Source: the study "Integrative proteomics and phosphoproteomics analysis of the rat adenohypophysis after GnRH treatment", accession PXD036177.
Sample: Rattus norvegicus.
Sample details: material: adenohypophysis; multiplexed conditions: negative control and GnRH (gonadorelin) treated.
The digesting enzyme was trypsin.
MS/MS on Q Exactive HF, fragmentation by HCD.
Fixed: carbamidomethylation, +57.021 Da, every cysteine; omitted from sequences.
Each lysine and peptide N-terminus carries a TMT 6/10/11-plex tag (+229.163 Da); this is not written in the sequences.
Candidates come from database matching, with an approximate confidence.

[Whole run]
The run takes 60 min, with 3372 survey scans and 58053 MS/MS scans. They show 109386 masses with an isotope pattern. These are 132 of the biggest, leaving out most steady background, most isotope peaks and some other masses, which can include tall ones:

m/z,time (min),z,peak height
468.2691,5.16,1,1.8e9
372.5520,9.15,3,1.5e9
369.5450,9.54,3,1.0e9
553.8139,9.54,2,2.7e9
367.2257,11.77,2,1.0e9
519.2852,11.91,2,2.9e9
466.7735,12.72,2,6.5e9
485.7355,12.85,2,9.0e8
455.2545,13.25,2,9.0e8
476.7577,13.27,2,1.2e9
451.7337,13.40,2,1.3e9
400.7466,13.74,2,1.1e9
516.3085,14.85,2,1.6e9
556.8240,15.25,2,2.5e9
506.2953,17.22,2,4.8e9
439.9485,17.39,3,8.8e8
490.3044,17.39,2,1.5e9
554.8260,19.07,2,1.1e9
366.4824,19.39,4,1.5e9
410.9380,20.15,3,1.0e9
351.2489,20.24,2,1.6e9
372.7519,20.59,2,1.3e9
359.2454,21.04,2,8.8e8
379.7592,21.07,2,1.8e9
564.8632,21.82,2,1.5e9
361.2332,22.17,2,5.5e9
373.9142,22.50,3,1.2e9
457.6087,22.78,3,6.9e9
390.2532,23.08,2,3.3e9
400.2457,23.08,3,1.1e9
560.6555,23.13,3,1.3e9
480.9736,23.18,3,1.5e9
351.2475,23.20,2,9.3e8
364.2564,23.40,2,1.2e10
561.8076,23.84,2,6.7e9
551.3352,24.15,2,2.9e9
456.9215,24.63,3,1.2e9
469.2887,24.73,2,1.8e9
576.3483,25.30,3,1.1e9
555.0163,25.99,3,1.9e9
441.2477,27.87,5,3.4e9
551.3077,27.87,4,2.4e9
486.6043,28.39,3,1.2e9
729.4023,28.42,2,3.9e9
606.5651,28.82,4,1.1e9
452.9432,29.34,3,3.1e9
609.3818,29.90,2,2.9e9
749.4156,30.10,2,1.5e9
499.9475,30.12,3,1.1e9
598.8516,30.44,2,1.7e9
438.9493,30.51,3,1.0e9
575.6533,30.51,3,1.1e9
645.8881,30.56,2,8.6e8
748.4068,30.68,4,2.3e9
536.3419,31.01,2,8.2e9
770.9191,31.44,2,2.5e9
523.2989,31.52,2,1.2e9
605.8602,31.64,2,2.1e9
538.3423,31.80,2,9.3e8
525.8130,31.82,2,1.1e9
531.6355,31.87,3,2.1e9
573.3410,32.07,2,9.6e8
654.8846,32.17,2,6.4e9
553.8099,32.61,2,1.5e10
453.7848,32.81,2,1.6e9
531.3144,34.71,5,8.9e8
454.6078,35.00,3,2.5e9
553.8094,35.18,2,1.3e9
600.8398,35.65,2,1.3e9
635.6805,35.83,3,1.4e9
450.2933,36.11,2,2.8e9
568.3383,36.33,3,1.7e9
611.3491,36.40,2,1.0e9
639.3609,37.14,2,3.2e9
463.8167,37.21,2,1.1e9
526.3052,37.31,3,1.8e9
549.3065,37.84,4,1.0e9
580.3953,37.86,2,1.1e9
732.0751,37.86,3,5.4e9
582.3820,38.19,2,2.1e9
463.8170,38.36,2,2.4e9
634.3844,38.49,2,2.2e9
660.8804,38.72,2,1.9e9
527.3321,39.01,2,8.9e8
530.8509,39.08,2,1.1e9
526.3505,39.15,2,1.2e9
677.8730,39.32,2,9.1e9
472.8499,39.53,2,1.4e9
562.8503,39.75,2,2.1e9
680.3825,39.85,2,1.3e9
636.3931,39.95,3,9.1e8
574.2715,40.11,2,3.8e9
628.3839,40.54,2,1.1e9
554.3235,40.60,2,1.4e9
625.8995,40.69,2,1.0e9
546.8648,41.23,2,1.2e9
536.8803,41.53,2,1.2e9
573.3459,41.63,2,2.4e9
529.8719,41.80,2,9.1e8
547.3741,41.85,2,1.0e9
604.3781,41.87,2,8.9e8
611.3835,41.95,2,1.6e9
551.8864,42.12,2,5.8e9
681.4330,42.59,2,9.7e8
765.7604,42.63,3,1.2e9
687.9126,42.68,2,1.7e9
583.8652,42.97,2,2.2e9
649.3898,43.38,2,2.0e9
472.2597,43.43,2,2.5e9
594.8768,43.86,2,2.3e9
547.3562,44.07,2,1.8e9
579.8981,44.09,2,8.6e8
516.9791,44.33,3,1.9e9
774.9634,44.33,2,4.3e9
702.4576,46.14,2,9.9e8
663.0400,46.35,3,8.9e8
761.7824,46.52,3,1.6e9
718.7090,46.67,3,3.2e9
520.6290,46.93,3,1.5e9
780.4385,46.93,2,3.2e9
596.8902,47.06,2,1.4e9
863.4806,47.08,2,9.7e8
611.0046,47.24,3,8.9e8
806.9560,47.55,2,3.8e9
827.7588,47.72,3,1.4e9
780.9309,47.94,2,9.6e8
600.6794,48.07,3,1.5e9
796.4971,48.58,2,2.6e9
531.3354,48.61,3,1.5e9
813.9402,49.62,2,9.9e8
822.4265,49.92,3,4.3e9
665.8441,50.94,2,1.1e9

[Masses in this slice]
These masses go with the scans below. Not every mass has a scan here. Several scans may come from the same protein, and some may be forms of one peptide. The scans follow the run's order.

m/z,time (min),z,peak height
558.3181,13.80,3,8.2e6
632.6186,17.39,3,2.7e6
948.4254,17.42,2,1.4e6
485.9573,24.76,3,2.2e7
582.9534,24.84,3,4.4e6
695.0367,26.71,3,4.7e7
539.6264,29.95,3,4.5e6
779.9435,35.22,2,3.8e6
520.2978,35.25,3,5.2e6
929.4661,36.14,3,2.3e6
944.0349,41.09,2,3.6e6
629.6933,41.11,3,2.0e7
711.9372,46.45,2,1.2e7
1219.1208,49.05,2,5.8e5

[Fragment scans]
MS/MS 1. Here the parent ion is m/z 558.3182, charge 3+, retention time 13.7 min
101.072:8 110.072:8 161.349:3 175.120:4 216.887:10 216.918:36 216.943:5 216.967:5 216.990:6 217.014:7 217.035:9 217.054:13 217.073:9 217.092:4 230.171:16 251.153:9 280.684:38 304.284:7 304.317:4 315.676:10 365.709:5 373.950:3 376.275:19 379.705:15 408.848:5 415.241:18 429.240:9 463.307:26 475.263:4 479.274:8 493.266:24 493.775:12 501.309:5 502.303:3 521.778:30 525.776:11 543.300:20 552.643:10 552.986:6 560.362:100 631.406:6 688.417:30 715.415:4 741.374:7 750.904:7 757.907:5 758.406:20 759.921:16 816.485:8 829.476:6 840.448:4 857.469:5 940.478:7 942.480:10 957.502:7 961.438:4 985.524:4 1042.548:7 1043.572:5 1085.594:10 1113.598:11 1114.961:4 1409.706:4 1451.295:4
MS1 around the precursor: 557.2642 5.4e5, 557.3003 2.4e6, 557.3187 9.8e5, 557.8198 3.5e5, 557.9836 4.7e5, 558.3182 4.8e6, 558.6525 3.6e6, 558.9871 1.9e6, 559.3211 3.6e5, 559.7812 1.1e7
Annotation: {"y1": 376.275, "y2": 463.307, "y3": 560.362, "y3++": 280.684, "y4": 631.406, "y5": 688.417, "y6": 816.485, "b2++": 251.153, "b3++": 315.676, "b4": 758.406, "b4++": 379.705, "b5": 857.469, "b5++": 429.240, "b6": 985.524, "b6++": 493.266, "b7": 1042.548, "b7++": 521.778, "b8": 1113.598, "b4-NH3": 741.374, "b5-NH3": 840.448, "a5": 829.476, "a8": 1085.594, "parent-NH3+++": 552.643, "imm Q": 101.072, "cleaved tag": 230.171}
Suggested sequence: RDEQVQGAPSK (0.99)
From: Neuroendocrine convertase 1 (Pcsk1, P28840)

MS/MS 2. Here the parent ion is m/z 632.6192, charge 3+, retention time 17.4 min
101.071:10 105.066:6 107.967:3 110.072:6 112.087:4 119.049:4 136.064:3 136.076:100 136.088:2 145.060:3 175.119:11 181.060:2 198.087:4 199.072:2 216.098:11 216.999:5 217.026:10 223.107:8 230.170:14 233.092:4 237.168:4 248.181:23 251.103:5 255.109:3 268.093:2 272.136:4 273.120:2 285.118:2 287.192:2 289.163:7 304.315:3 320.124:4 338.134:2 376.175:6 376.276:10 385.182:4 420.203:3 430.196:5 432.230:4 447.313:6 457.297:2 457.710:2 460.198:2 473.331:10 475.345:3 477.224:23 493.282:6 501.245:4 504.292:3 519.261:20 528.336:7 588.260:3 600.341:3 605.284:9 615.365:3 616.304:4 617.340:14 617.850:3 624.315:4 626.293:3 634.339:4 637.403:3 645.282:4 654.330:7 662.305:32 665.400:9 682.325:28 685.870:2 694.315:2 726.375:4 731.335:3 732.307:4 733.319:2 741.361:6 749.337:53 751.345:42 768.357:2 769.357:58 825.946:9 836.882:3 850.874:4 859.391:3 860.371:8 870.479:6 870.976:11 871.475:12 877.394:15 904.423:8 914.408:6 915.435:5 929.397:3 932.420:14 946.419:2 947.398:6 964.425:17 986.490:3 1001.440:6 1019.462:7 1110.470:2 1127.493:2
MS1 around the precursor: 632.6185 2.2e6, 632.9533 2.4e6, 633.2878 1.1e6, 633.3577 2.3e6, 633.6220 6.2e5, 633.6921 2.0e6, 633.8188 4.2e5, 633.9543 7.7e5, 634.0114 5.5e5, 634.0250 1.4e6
Annotation: {"y1": 175.119, "y2": 289.163, "y3": 420.203, "y4": 477.224, "y5": 605.284, "y6": 662.305, "y7": 749.337, "y8": 877.394, "y9": 964.425, "y10": 1127.493, "b2": 432.230, "b3": 519.261, "b4": 682.325, "b5": 769.357, "b6": 932.420, "b7": 1019.462, "y2-NH3": 272.136, "y4-NH3": 460.198, "y5-NH3": 588.260, "y6-NH3": 645.282, "y7-NH3": 732.307, "y8-H2O": 859.391, "y8-NH3": 860.371, "y8-H2O++": 430.196, "y9-H2O": 946.419, "y9-NH3": 947.398, "y10-NH3": 1110.470, "b5-H2O": 751.345, "b6-H2O": 914.408, "b7-H2O": 1001.440, "a4": 654.330, "a5": 741.361, "a6": 904.423, "int SG": 145.060, "int SQ-H2O": 198.087, "int SQ": 216.098, "int SY-CO": 223.107, "int SY-H2O": 233.092, "int SY": 251.103, "int QSG-H2O": 255.109, "int QSG": 273.120, "int SSY-H2O": 320.124, "int SSY": 338.134, "imm Q": 101.071, "imm R-NH3": 112.087, "imm Y": 136.076, "cleaved tag": 230.170}
Suggested sequence: DSSYSYSQSGQGMNR (0.99)
From: BAG cochaperone 4 (Bag4, A0ABZ3NN99)

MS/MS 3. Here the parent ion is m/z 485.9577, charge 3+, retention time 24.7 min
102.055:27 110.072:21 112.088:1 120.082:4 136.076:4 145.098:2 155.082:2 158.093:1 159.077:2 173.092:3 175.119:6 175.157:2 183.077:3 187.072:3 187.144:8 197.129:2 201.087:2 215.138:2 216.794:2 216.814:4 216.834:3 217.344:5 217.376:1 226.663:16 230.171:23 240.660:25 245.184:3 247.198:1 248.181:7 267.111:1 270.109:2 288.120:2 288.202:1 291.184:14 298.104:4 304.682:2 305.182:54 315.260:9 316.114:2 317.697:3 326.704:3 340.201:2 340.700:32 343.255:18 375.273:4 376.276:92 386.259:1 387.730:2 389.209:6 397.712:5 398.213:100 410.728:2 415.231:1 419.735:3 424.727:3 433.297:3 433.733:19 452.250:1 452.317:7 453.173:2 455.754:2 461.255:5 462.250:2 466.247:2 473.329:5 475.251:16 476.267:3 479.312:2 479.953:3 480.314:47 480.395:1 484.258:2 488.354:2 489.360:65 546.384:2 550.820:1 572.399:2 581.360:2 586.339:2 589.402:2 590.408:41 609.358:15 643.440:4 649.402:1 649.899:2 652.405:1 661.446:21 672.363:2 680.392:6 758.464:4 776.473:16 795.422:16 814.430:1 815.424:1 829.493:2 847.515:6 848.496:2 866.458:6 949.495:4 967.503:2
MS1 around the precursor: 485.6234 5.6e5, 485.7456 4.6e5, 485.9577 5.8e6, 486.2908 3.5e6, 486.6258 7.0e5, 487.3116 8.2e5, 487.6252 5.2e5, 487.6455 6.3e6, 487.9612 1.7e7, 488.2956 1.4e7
Annotation: {"y1": 376.276, "y2": 489.360, "y2++": 245.184, "y3": 590.408, "y4": 661.446, "y5": 776.473, "y6": 847.515, "b1": 343.255, "b2": 480.314, "b2++": 240.660, "b3": 609.358, "b3++": 305.182, "b4": 680.392, "b4++": 340.700, "b5": 795.422, "b5++": 398.213, "b6": 866.458, "b6++": 433.733, "b7": 967.503, "b7++": 484.258, "y3-H2O": 572.399, "y4-H2O": 643.440, "y5-H2O": 758.464, "y6-H2O": 829.493, "b5-H2O++": 389.209, "b6-H2O++": 424.727, "b7-H2O": 949.495, "b7-H2O++": 475.251, "a1": 315.260, "a2": 452.317, "a3": 581.360, "parent-H2O+++": 479.953, "int AT-CO": 145.098, "int AT-H2O": 155.082, "int AD-CO": 159.077, "int AT": 173.092, "int EA-H2O": 183.077, "int AD": 187.072, "int TL-CO": 187.144, "int TL-H2O": 197.129, "int EA": 201.087, "int TL": 215.138, "int HE": 267.111, "int DAT-H2O": 270.109, "int DAT": 288.120, "int EAD-H2O": 298.104, "int EAD": 316.114, "int HEAD": 453.173, "imm E": 102.055, "imm H": 110.072, "cleaved tag": 230.171}
Suggested sequence: LHEADATLK (0.99)
From: a variant or close relative of Golgin subfamily A member 5 (Golga5, Q3ZU82)

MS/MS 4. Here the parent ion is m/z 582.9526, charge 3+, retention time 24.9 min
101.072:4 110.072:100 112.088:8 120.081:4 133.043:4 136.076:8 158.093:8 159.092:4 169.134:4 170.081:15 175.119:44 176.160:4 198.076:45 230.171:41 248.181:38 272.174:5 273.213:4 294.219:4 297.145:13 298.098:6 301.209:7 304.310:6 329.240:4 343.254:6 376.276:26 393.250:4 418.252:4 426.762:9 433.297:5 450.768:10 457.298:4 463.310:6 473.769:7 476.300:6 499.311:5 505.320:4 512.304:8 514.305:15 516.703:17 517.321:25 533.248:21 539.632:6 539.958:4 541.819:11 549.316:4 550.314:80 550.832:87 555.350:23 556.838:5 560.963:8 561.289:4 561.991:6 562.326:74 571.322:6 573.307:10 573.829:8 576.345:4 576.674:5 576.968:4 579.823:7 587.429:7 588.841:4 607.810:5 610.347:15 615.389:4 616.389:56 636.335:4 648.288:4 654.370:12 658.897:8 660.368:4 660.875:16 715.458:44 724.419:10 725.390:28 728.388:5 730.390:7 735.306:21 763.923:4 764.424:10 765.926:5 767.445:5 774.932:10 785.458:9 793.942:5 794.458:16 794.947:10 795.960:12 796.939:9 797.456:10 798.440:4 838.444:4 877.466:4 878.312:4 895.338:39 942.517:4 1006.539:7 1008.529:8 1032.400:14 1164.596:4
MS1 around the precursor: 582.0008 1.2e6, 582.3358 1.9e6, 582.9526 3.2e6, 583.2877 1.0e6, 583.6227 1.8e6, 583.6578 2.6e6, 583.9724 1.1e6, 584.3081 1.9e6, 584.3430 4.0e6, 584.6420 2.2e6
Annotation: {"y1": 175.119, "y4": 533.248, "y6": 735.306, "y7": 895.338, "y8": 1032.400, "y8++": 516.703, "b2": 418.252, "b3": 517.321, "b4": 616.389, "b5": 715.458, "b6++": 426.762, "b9++": 607.810, "y1-NH3": 158.093, "y7-NH3": 878.312, "b3-H2O": 499.311, "imm H": 110.072, "imm R-NH3": 112.088, "imm C(cam)": 133.043, "imm W": 159.092, "cleaved tag": 230.171}
Suggested sequence: TSVVVHCSDGWDR (0.99)
From: phosphatidylinositol-3,5-bisphosphate 3-phosphatase (Mtmr1, A0A8I5Y1D5)

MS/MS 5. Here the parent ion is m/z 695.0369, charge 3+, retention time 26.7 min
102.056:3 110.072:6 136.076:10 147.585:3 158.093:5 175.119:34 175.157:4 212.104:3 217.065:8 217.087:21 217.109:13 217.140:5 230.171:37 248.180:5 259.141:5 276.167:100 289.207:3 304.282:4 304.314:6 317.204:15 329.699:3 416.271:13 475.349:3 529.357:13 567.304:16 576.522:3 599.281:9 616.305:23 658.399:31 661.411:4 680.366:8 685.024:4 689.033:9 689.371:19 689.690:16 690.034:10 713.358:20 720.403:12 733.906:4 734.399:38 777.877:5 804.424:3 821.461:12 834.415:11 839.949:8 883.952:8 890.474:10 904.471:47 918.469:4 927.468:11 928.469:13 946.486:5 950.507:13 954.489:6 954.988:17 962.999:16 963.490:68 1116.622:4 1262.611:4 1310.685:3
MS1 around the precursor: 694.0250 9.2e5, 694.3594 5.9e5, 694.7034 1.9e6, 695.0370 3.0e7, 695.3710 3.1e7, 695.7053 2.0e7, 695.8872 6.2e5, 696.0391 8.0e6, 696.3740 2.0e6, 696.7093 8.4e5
Annotation: {"y1": 175.119, "y2": 276.167, "y5": 616.305, "y7++": 567.304, "y9++": 713.358, "y10++": 777.877, "y11++": 834.415, "y12++": 883.952, "b1": 317.204, "b2": 416.271, "b3": 529.357, "b4": 658.399, "b5": 821.461, "b6": 950.507, "b8++": 734.399, "b10++": 839.949, "b11++": 904.471, "b12++": 954.988, "y1-NH3": 158.093, "y2-NH3": 259.141, "y5-NH3": 599.281, "b12-NH3++": 946.486, "a1": 289.207, "parent-H2O+++": 689.033, "int PN": 212.104, "imm E": 102.056, "imm Y": 136.076, "cleaved tag": 230.171, "parent-H2O+++ iso1": 689.371}
Suggested sequence: SVIEYECKPNETR (0.99)
From: CB1 cannabinoid receptor-interacting protein 1 (Cnrip1, Q5M7A7)

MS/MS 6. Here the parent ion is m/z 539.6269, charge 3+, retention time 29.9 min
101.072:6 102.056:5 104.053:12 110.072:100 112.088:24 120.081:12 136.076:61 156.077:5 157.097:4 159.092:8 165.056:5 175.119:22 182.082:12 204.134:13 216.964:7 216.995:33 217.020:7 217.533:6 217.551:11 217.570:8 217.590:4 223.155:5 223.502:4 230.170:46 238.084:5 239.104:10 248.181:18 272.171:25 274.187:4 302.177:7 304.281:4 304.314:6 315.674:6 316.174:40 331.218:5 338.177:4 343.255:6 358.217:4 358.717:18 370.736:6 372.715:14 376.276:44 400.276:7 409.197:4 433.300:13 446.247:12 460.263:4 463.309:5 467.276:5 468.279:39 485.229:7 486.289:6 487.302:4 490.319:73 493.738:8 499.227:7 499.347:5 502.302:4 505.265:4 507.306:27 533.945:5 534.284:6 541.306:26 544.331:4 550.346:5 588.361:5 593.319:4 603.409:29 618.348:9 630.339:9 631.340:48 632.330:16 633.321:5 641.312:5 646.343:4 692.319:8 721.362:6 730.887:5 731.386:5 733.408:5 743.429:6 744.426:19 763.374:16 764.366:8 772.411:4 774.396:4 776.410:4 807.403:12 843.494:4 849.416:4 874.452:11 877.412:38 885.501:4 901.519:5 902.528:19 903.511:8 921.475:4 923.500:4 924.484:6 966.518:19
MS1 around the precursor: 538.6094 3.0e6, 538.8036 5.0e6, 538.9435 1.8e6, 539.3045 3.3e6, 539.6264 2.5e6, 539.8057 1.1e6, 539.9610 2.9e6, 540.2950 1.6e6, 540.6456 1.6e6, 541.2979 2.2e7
Annotation: {"y1": 376.276, "y2": 490.319, "y3": 603.409, "y4++": 370.736, "b2": 446.247, "b3": 632.330, "b4": 763.374, "b5": 877.412, "b6-NH3++": 499.227, "a5": 849.416, "parent-NH3+++": 533.945, "imm E": 102.056, "imm M": 104.053, "imm H": 110.072, "imm W": 159.092, "cleaved tag": 230.170, "parent-NH3+++ iso1": 534.284}
Suggested sequence: SEWMNHINK (0.99)
From: Pleckstrin homology domain-containing family F member 2 (Plekhf2, B1WBV4)

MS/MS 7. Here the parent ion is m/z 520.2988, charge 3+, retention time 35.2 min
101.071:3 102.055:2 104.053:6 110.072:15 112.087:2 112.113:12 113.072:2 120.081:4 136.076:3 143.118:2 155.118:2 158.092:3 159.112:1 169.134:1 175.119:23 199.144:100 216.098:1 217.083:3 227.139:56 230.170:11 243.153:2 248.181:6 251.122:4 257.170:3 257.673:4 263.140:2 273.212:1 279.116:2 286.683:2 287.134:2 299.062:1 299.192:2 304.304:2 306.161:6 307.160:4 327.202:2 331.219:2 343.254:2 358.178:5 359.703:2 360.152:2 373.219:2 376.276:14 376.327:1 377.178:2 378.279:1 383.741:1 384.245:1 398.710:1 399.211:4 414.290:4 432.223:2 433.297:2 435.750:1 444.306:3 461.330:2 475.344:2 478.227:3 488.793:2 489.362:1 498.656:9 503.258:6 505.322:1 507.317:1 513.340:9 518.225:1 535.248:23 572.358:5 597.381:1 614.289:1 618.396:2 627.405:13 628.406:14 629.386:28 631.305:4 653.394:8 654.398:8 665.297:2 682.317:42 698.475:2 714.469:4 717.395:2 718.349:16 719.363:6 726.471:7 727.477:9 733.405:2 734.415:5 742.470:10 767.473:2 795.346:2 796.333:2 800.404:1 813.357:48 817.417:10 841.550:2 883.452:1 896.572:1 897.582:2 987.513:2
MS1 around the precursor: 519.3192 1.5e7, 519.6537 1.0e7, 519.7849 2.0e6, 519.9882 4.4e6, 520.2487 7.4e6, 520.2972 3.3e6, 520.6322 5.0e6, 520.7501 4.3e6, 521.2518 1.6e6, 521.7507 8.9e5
Annotation: {"y1": 175.119, "y3": 432.223, "y4": 503.258, "y5": 631.305, "y6": 718.349, "y7": 817.417, "y9": 987.513, "b1": 331.219, "b2": 444.306, "b3": 572.358, "b4": 629.386, "b5": 742.470, "b6": 841.550, "y1-NH3": 158.092, "y2-NH3": 287.134, "y5-NH3": 614.289, "y5-H2O++": 307.160, "y7-NH3": 800.404, "a5": 714.469, "imm Q": 101.071, "imm E": 102.055, "imm R-NH3": 112.087, "cleaved tag": 230.170}
Suggested sequence: TLQGIVSQAQER (0.99)
From: a variant or close relative of Rab GTPase-binding effector protein 2 (Rabep2, Q62835)

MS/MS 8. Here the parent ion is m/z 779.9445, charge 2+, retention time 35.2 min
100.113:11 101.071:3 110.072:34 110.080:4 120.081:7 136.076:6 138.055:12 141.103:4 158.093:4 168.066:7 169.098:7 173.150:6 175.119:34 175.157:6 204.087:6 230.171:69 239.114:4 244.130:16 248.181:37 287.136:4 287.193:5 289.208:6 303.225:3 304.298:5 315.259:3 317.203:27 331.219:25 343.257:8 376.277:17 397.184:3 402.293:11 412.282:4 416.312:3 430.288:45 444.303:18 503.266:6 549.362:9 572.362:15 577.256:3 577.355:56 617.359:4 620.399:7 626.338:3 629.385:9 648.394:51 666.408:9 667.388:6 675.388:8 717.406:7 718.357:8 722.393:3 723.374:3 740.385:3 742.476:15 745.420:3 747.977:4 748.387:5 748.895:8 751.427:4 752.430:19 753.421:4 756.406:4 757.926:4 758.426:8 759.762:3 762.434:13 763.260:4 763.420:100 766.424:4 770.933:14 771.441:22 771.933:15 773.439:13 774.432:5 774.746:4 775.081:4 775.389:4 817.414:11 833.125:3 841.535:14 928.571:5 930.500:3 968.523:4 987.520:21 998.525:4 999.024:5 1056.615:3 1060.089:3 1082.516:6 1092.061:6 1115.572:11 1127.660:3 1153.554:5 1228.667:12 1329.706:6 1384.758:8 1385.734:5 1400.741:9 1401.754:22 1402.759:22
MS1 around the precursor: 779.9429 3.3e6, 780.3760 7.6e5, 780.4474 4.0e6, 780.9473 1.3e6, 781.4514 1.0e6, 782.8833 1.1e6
Same neutral mass as scan 7, at another charge and at about the same time. The peaks in common include that scan's b4, b5, b6, y1, y4, y6, y7 and y9.
Annotation: {"y1": 175.119, "y4": 503.266, "y6": 718.357, "y7": 817.414, "y8": 930.500, "y9": 987.520, "y10": 1115.572, "y11": 1228.667, "b1": 331.219, "b2": 444.303, "b3": 572.362, "b4": 629.385, "b5": 742.476, "b6": 841.535, "b7": 928.571, "b8": 1056.615, "b9": 1127.660, "b11": 1384.758, "y1-NH3": 158.093, "y2-NH3": 287.136, "a1": 303.225, "a2": 416.312, "parent-H2O++": 770.933, "parent-NH3++": 771.441, "imm Q": 101.071, "cleaved tag": 230.171}
Suggested sequence: TLQGIVSQAQER (0.99)
From: a variant or close relative of Rab GTPase-binding effector protein 2 (Rabep2, Q62835)

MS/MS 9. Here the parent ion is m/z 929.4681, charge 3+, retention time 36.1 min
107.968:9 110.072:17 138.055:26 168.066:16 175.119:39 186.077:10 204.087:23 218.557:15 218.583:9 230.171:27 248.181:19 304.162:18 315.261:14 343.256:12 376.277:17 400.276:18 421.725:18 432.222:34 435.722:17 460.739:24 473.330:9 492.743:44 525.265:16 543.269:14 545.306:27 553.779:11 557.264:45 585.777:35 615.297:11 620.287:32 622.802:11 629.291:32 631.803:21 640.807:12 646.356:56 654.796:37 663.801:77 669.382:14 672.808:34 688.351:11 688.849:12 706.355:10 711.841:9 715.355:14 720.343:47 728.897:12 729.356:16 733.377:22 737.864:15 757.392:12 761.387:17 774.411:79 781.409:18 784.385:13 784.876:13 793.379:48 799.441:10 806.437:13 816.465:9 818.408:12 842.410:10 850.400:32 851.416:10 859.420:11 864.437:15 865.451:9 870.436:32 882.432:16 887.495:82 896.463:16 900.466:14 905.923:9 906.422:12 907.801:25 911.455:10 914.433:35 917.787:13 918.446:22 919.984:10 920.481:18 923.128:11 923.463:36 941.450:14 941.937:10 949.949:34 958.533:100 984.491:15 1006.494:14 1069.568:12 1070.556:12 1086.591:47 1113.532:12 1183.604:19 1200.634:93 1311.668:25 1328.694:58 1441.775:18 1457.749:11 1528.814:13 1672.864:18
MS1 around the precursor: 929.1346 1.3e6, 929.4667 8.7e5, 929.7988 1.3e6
Annotation: {"y1": 175.119, "y2": 304.162, "y3": 432.222, "y4": 545.306, "y5": 646.356, "y6": 774.411, "y7": 887.495, "y8": 958.533, "y9": 1086.591, "y10": 1200.634, "y11": 1328.694, "y12": 1441.775, "y13": 1528.814, "y15": 1672.864, "b1": 343.256, "b4": 733.377, "b5": 870.436, "b5++": 435.722, "b6++": 492.743, "b7": 1113.532, "b7++": 557.264, "b8++": 585.777, "b9++": 629.291, "b10++": 672.808, "b11++": 729.356, "b12++": 793.379, "b13++": 850.400, "b14++": 914.433, "b15++": 949.949, "b16++": 1006.494, "y6-NH3": 757.392, "y9-NH3": 1069.568, "y10-NH3": 1183.604, "y11-NH3": 1311.668, "b4-CH4SO": 669.382, "b5-CH4SO": 806.437, "b6-CH4SO": 920.481, "b9-H2O++": 620.287, "b10-H2O++": 663.801, "b11-H2O++": 720.343, "b14-NH3++": 905.923, "a1": 315.261, "parent-CH4SO+++": 907.801, "parent-H2O+++": 923.128, "parent-NH3+++": 923.463, "imm H": 110.072, "cleaved tag": 230.171, "b14-NH3++ iso1": 906.422}
Suggested sequence: IM[Oxidation]QDHNEGSSLQNQALQTLQER as its M+1 isotope (0.99)
From: Golgin subfamily A member 5 (Golga5, Q3ZU82)

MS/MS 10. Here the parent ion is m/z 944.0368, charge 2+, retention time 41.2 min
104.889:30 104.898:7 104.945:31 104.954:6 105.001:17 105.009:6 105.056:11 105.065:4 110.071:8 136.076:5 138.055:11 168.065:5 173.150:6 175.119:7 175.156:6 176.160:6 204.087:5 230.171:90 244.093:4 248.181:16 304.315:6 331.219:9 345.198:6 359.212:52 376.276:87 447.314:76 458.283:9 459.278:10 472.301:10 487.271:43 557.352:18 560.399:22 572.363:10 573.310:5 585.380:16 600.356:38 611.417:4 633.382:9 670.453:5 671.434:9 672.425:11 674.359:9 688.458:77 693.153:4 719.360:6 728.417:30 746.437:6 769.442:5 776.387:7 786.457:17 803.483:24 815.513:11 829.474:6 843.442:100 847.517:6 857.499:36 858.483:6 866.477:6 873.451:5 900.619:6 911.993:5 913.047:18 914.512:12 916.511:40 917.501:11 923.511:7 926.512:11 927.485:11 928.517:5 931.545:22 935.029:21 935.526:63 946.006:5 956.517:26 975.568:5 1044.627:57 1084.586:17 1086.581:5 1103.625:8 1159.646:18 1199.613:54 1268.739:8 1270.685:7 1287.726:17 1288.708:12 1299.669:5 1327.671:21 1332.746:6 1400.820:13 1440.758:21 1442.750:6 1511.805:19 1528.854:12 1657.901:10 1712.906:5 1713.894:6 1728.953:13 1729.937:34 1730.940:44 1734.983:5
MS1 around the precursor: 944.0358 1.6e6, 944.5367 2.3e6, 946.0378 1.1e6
Annotation: {"y1": 376.276, "y2": 447.314, "y3": 560.399, "y4": 688.458, "y5": 803.483, "y6": 931.545, "y7": 1044.627, "y8": 1159.646, "y9": 1287.726, "y11": 1528.854, "b1": 359.212, "b2": 487.271, "b3": 600.356, "b4": 728.417, "b5": 843.442, "b6": 956.517, "b7": 1084.586, "b8": 1199.613, "b9": 1327.671, "b10": 1440.758, "b11": 1511.805, "y4-NH3": 671.434, "y5-NH3": 786.457, "y6-NH3": 914.512, "y9-NH3": 1270.685, "a1": 331.219, "a2": 459.278, "a3": 572.363, "a9": 1299.669, "parent-H2O++": 935.029, "parent-NH3++": 935.526, "int QD": 244.093, "cleaved tag": 230.171}
Suggested sequence: EQLQDLQDQIAK (0.99)
From: Golgin subfamily A member 5 (Golga5, Q3ZU82)

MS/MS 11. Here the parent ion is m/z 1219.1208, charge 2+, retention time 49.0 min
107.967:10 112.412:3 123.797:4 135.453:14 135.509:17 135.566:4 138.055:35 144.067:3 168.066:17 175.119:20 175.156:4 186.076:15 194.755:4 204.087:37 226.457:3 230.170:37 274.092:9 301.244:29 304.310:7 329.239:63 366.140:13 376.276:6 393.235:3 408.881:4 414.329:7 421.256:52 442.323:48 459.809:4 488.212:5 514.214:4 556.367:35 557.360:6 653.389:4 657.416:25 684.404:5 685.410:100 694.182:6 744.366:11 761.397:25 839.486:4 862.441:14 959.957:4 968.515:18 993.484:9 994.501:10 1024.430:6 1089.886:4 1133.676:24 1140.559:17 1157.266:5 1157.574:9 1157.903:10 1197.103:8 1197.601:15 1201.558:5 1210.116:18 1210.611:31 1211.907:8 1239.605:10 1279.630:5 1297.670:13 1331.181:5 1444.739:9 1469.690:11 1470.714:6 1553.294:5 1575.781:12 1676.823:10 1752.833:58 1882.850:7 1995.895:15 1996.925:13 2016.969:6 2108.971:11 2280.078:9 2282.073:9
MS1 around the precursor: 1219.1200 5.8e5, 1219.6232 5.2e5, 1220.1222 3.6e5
Annotation: {"y1": 175.119, "y3": 421.256, "y6": 761.397, "y7": 862.441, "y8": 993.484, "y9": 1140.559, "y10": 1239.605, "y12": 1469.690, "y15": 1752.833, "y17": 1995.895, "y18": 2108.971, "b1": 329.239, "b2": 442.323, "b3": 556.367, "b4": 685.410, "b6": 839.486, "b7": 968.515, "b10": 1297.670, "b11": 1444.739, "b12": 1575.781, "b13": 1676.823, "b16": 2016.969, "y6-NH3": 744.366, "a1": 301.244, "a2": 414.329, "a4": 657.416, "parent-H2O++": 1210.116, "parent-NH3++": 1210.611, "int PQDF": 488.212, "int PGETE": 514.214, "cleaved tag": 230.170}
Suggested sequence: VINEPGETEVFMTPQDFVR (0.99)
From: Calcium uptake protein 1, mitochondrial (Micu1, Q6P6Q9)

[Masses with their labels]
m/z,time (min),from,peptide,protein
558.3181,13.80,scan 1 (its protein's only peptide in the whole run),RDEQVQGAPSK,Pcsk1 (rests on one peptide)
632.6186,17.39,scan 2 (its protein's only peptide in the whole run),DSSYSYSQSGQGMNR,Bag4 (rests on one peptide)
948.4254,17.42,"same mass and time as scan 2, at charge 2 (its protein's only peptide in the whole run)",DSSYSYSQSGQGMNR,Bag4 (rests on one peptide)
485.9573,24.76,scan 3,LHEADATLK,a variant or close relative of Golga5
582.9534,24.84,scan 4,TSVVVHCSDGWDR,Mtmr1
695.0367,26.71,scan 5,SVIEYECKPNETR,Cnrip1
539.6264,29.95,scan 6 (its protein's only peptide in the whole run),SEWMNHINK,Plekhf2 (rests on one peptide)
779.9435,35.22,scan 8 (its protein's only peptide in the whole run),TLQGIVSQAQER,a variant or close relative of Rabep2 (rests on one peptide)
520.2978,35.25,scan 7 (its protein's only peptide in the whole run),TLQGIVSQAQER,a variant or close relative of Rabep2 (rests on one peptide)
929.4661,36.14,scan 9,IM[Oxidation]QDHNEGSSLQNQALQTLQER as its M+1 isotope,Golga5
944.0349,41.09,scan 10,EQLQDLQDQIAK,Golga5
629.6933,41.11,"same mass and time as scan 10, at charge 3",EQLQDLQDQIAK,Golga5
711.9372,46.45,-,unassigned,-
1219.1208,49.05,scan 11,VINEPGETEVFMTPQDFVR,Micu1

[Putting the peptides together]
- Scans 3, 9 and 10: 3 peptides of Golgin subfamily A member 5 (Golga5, Q3ZU82) or of its close relatives.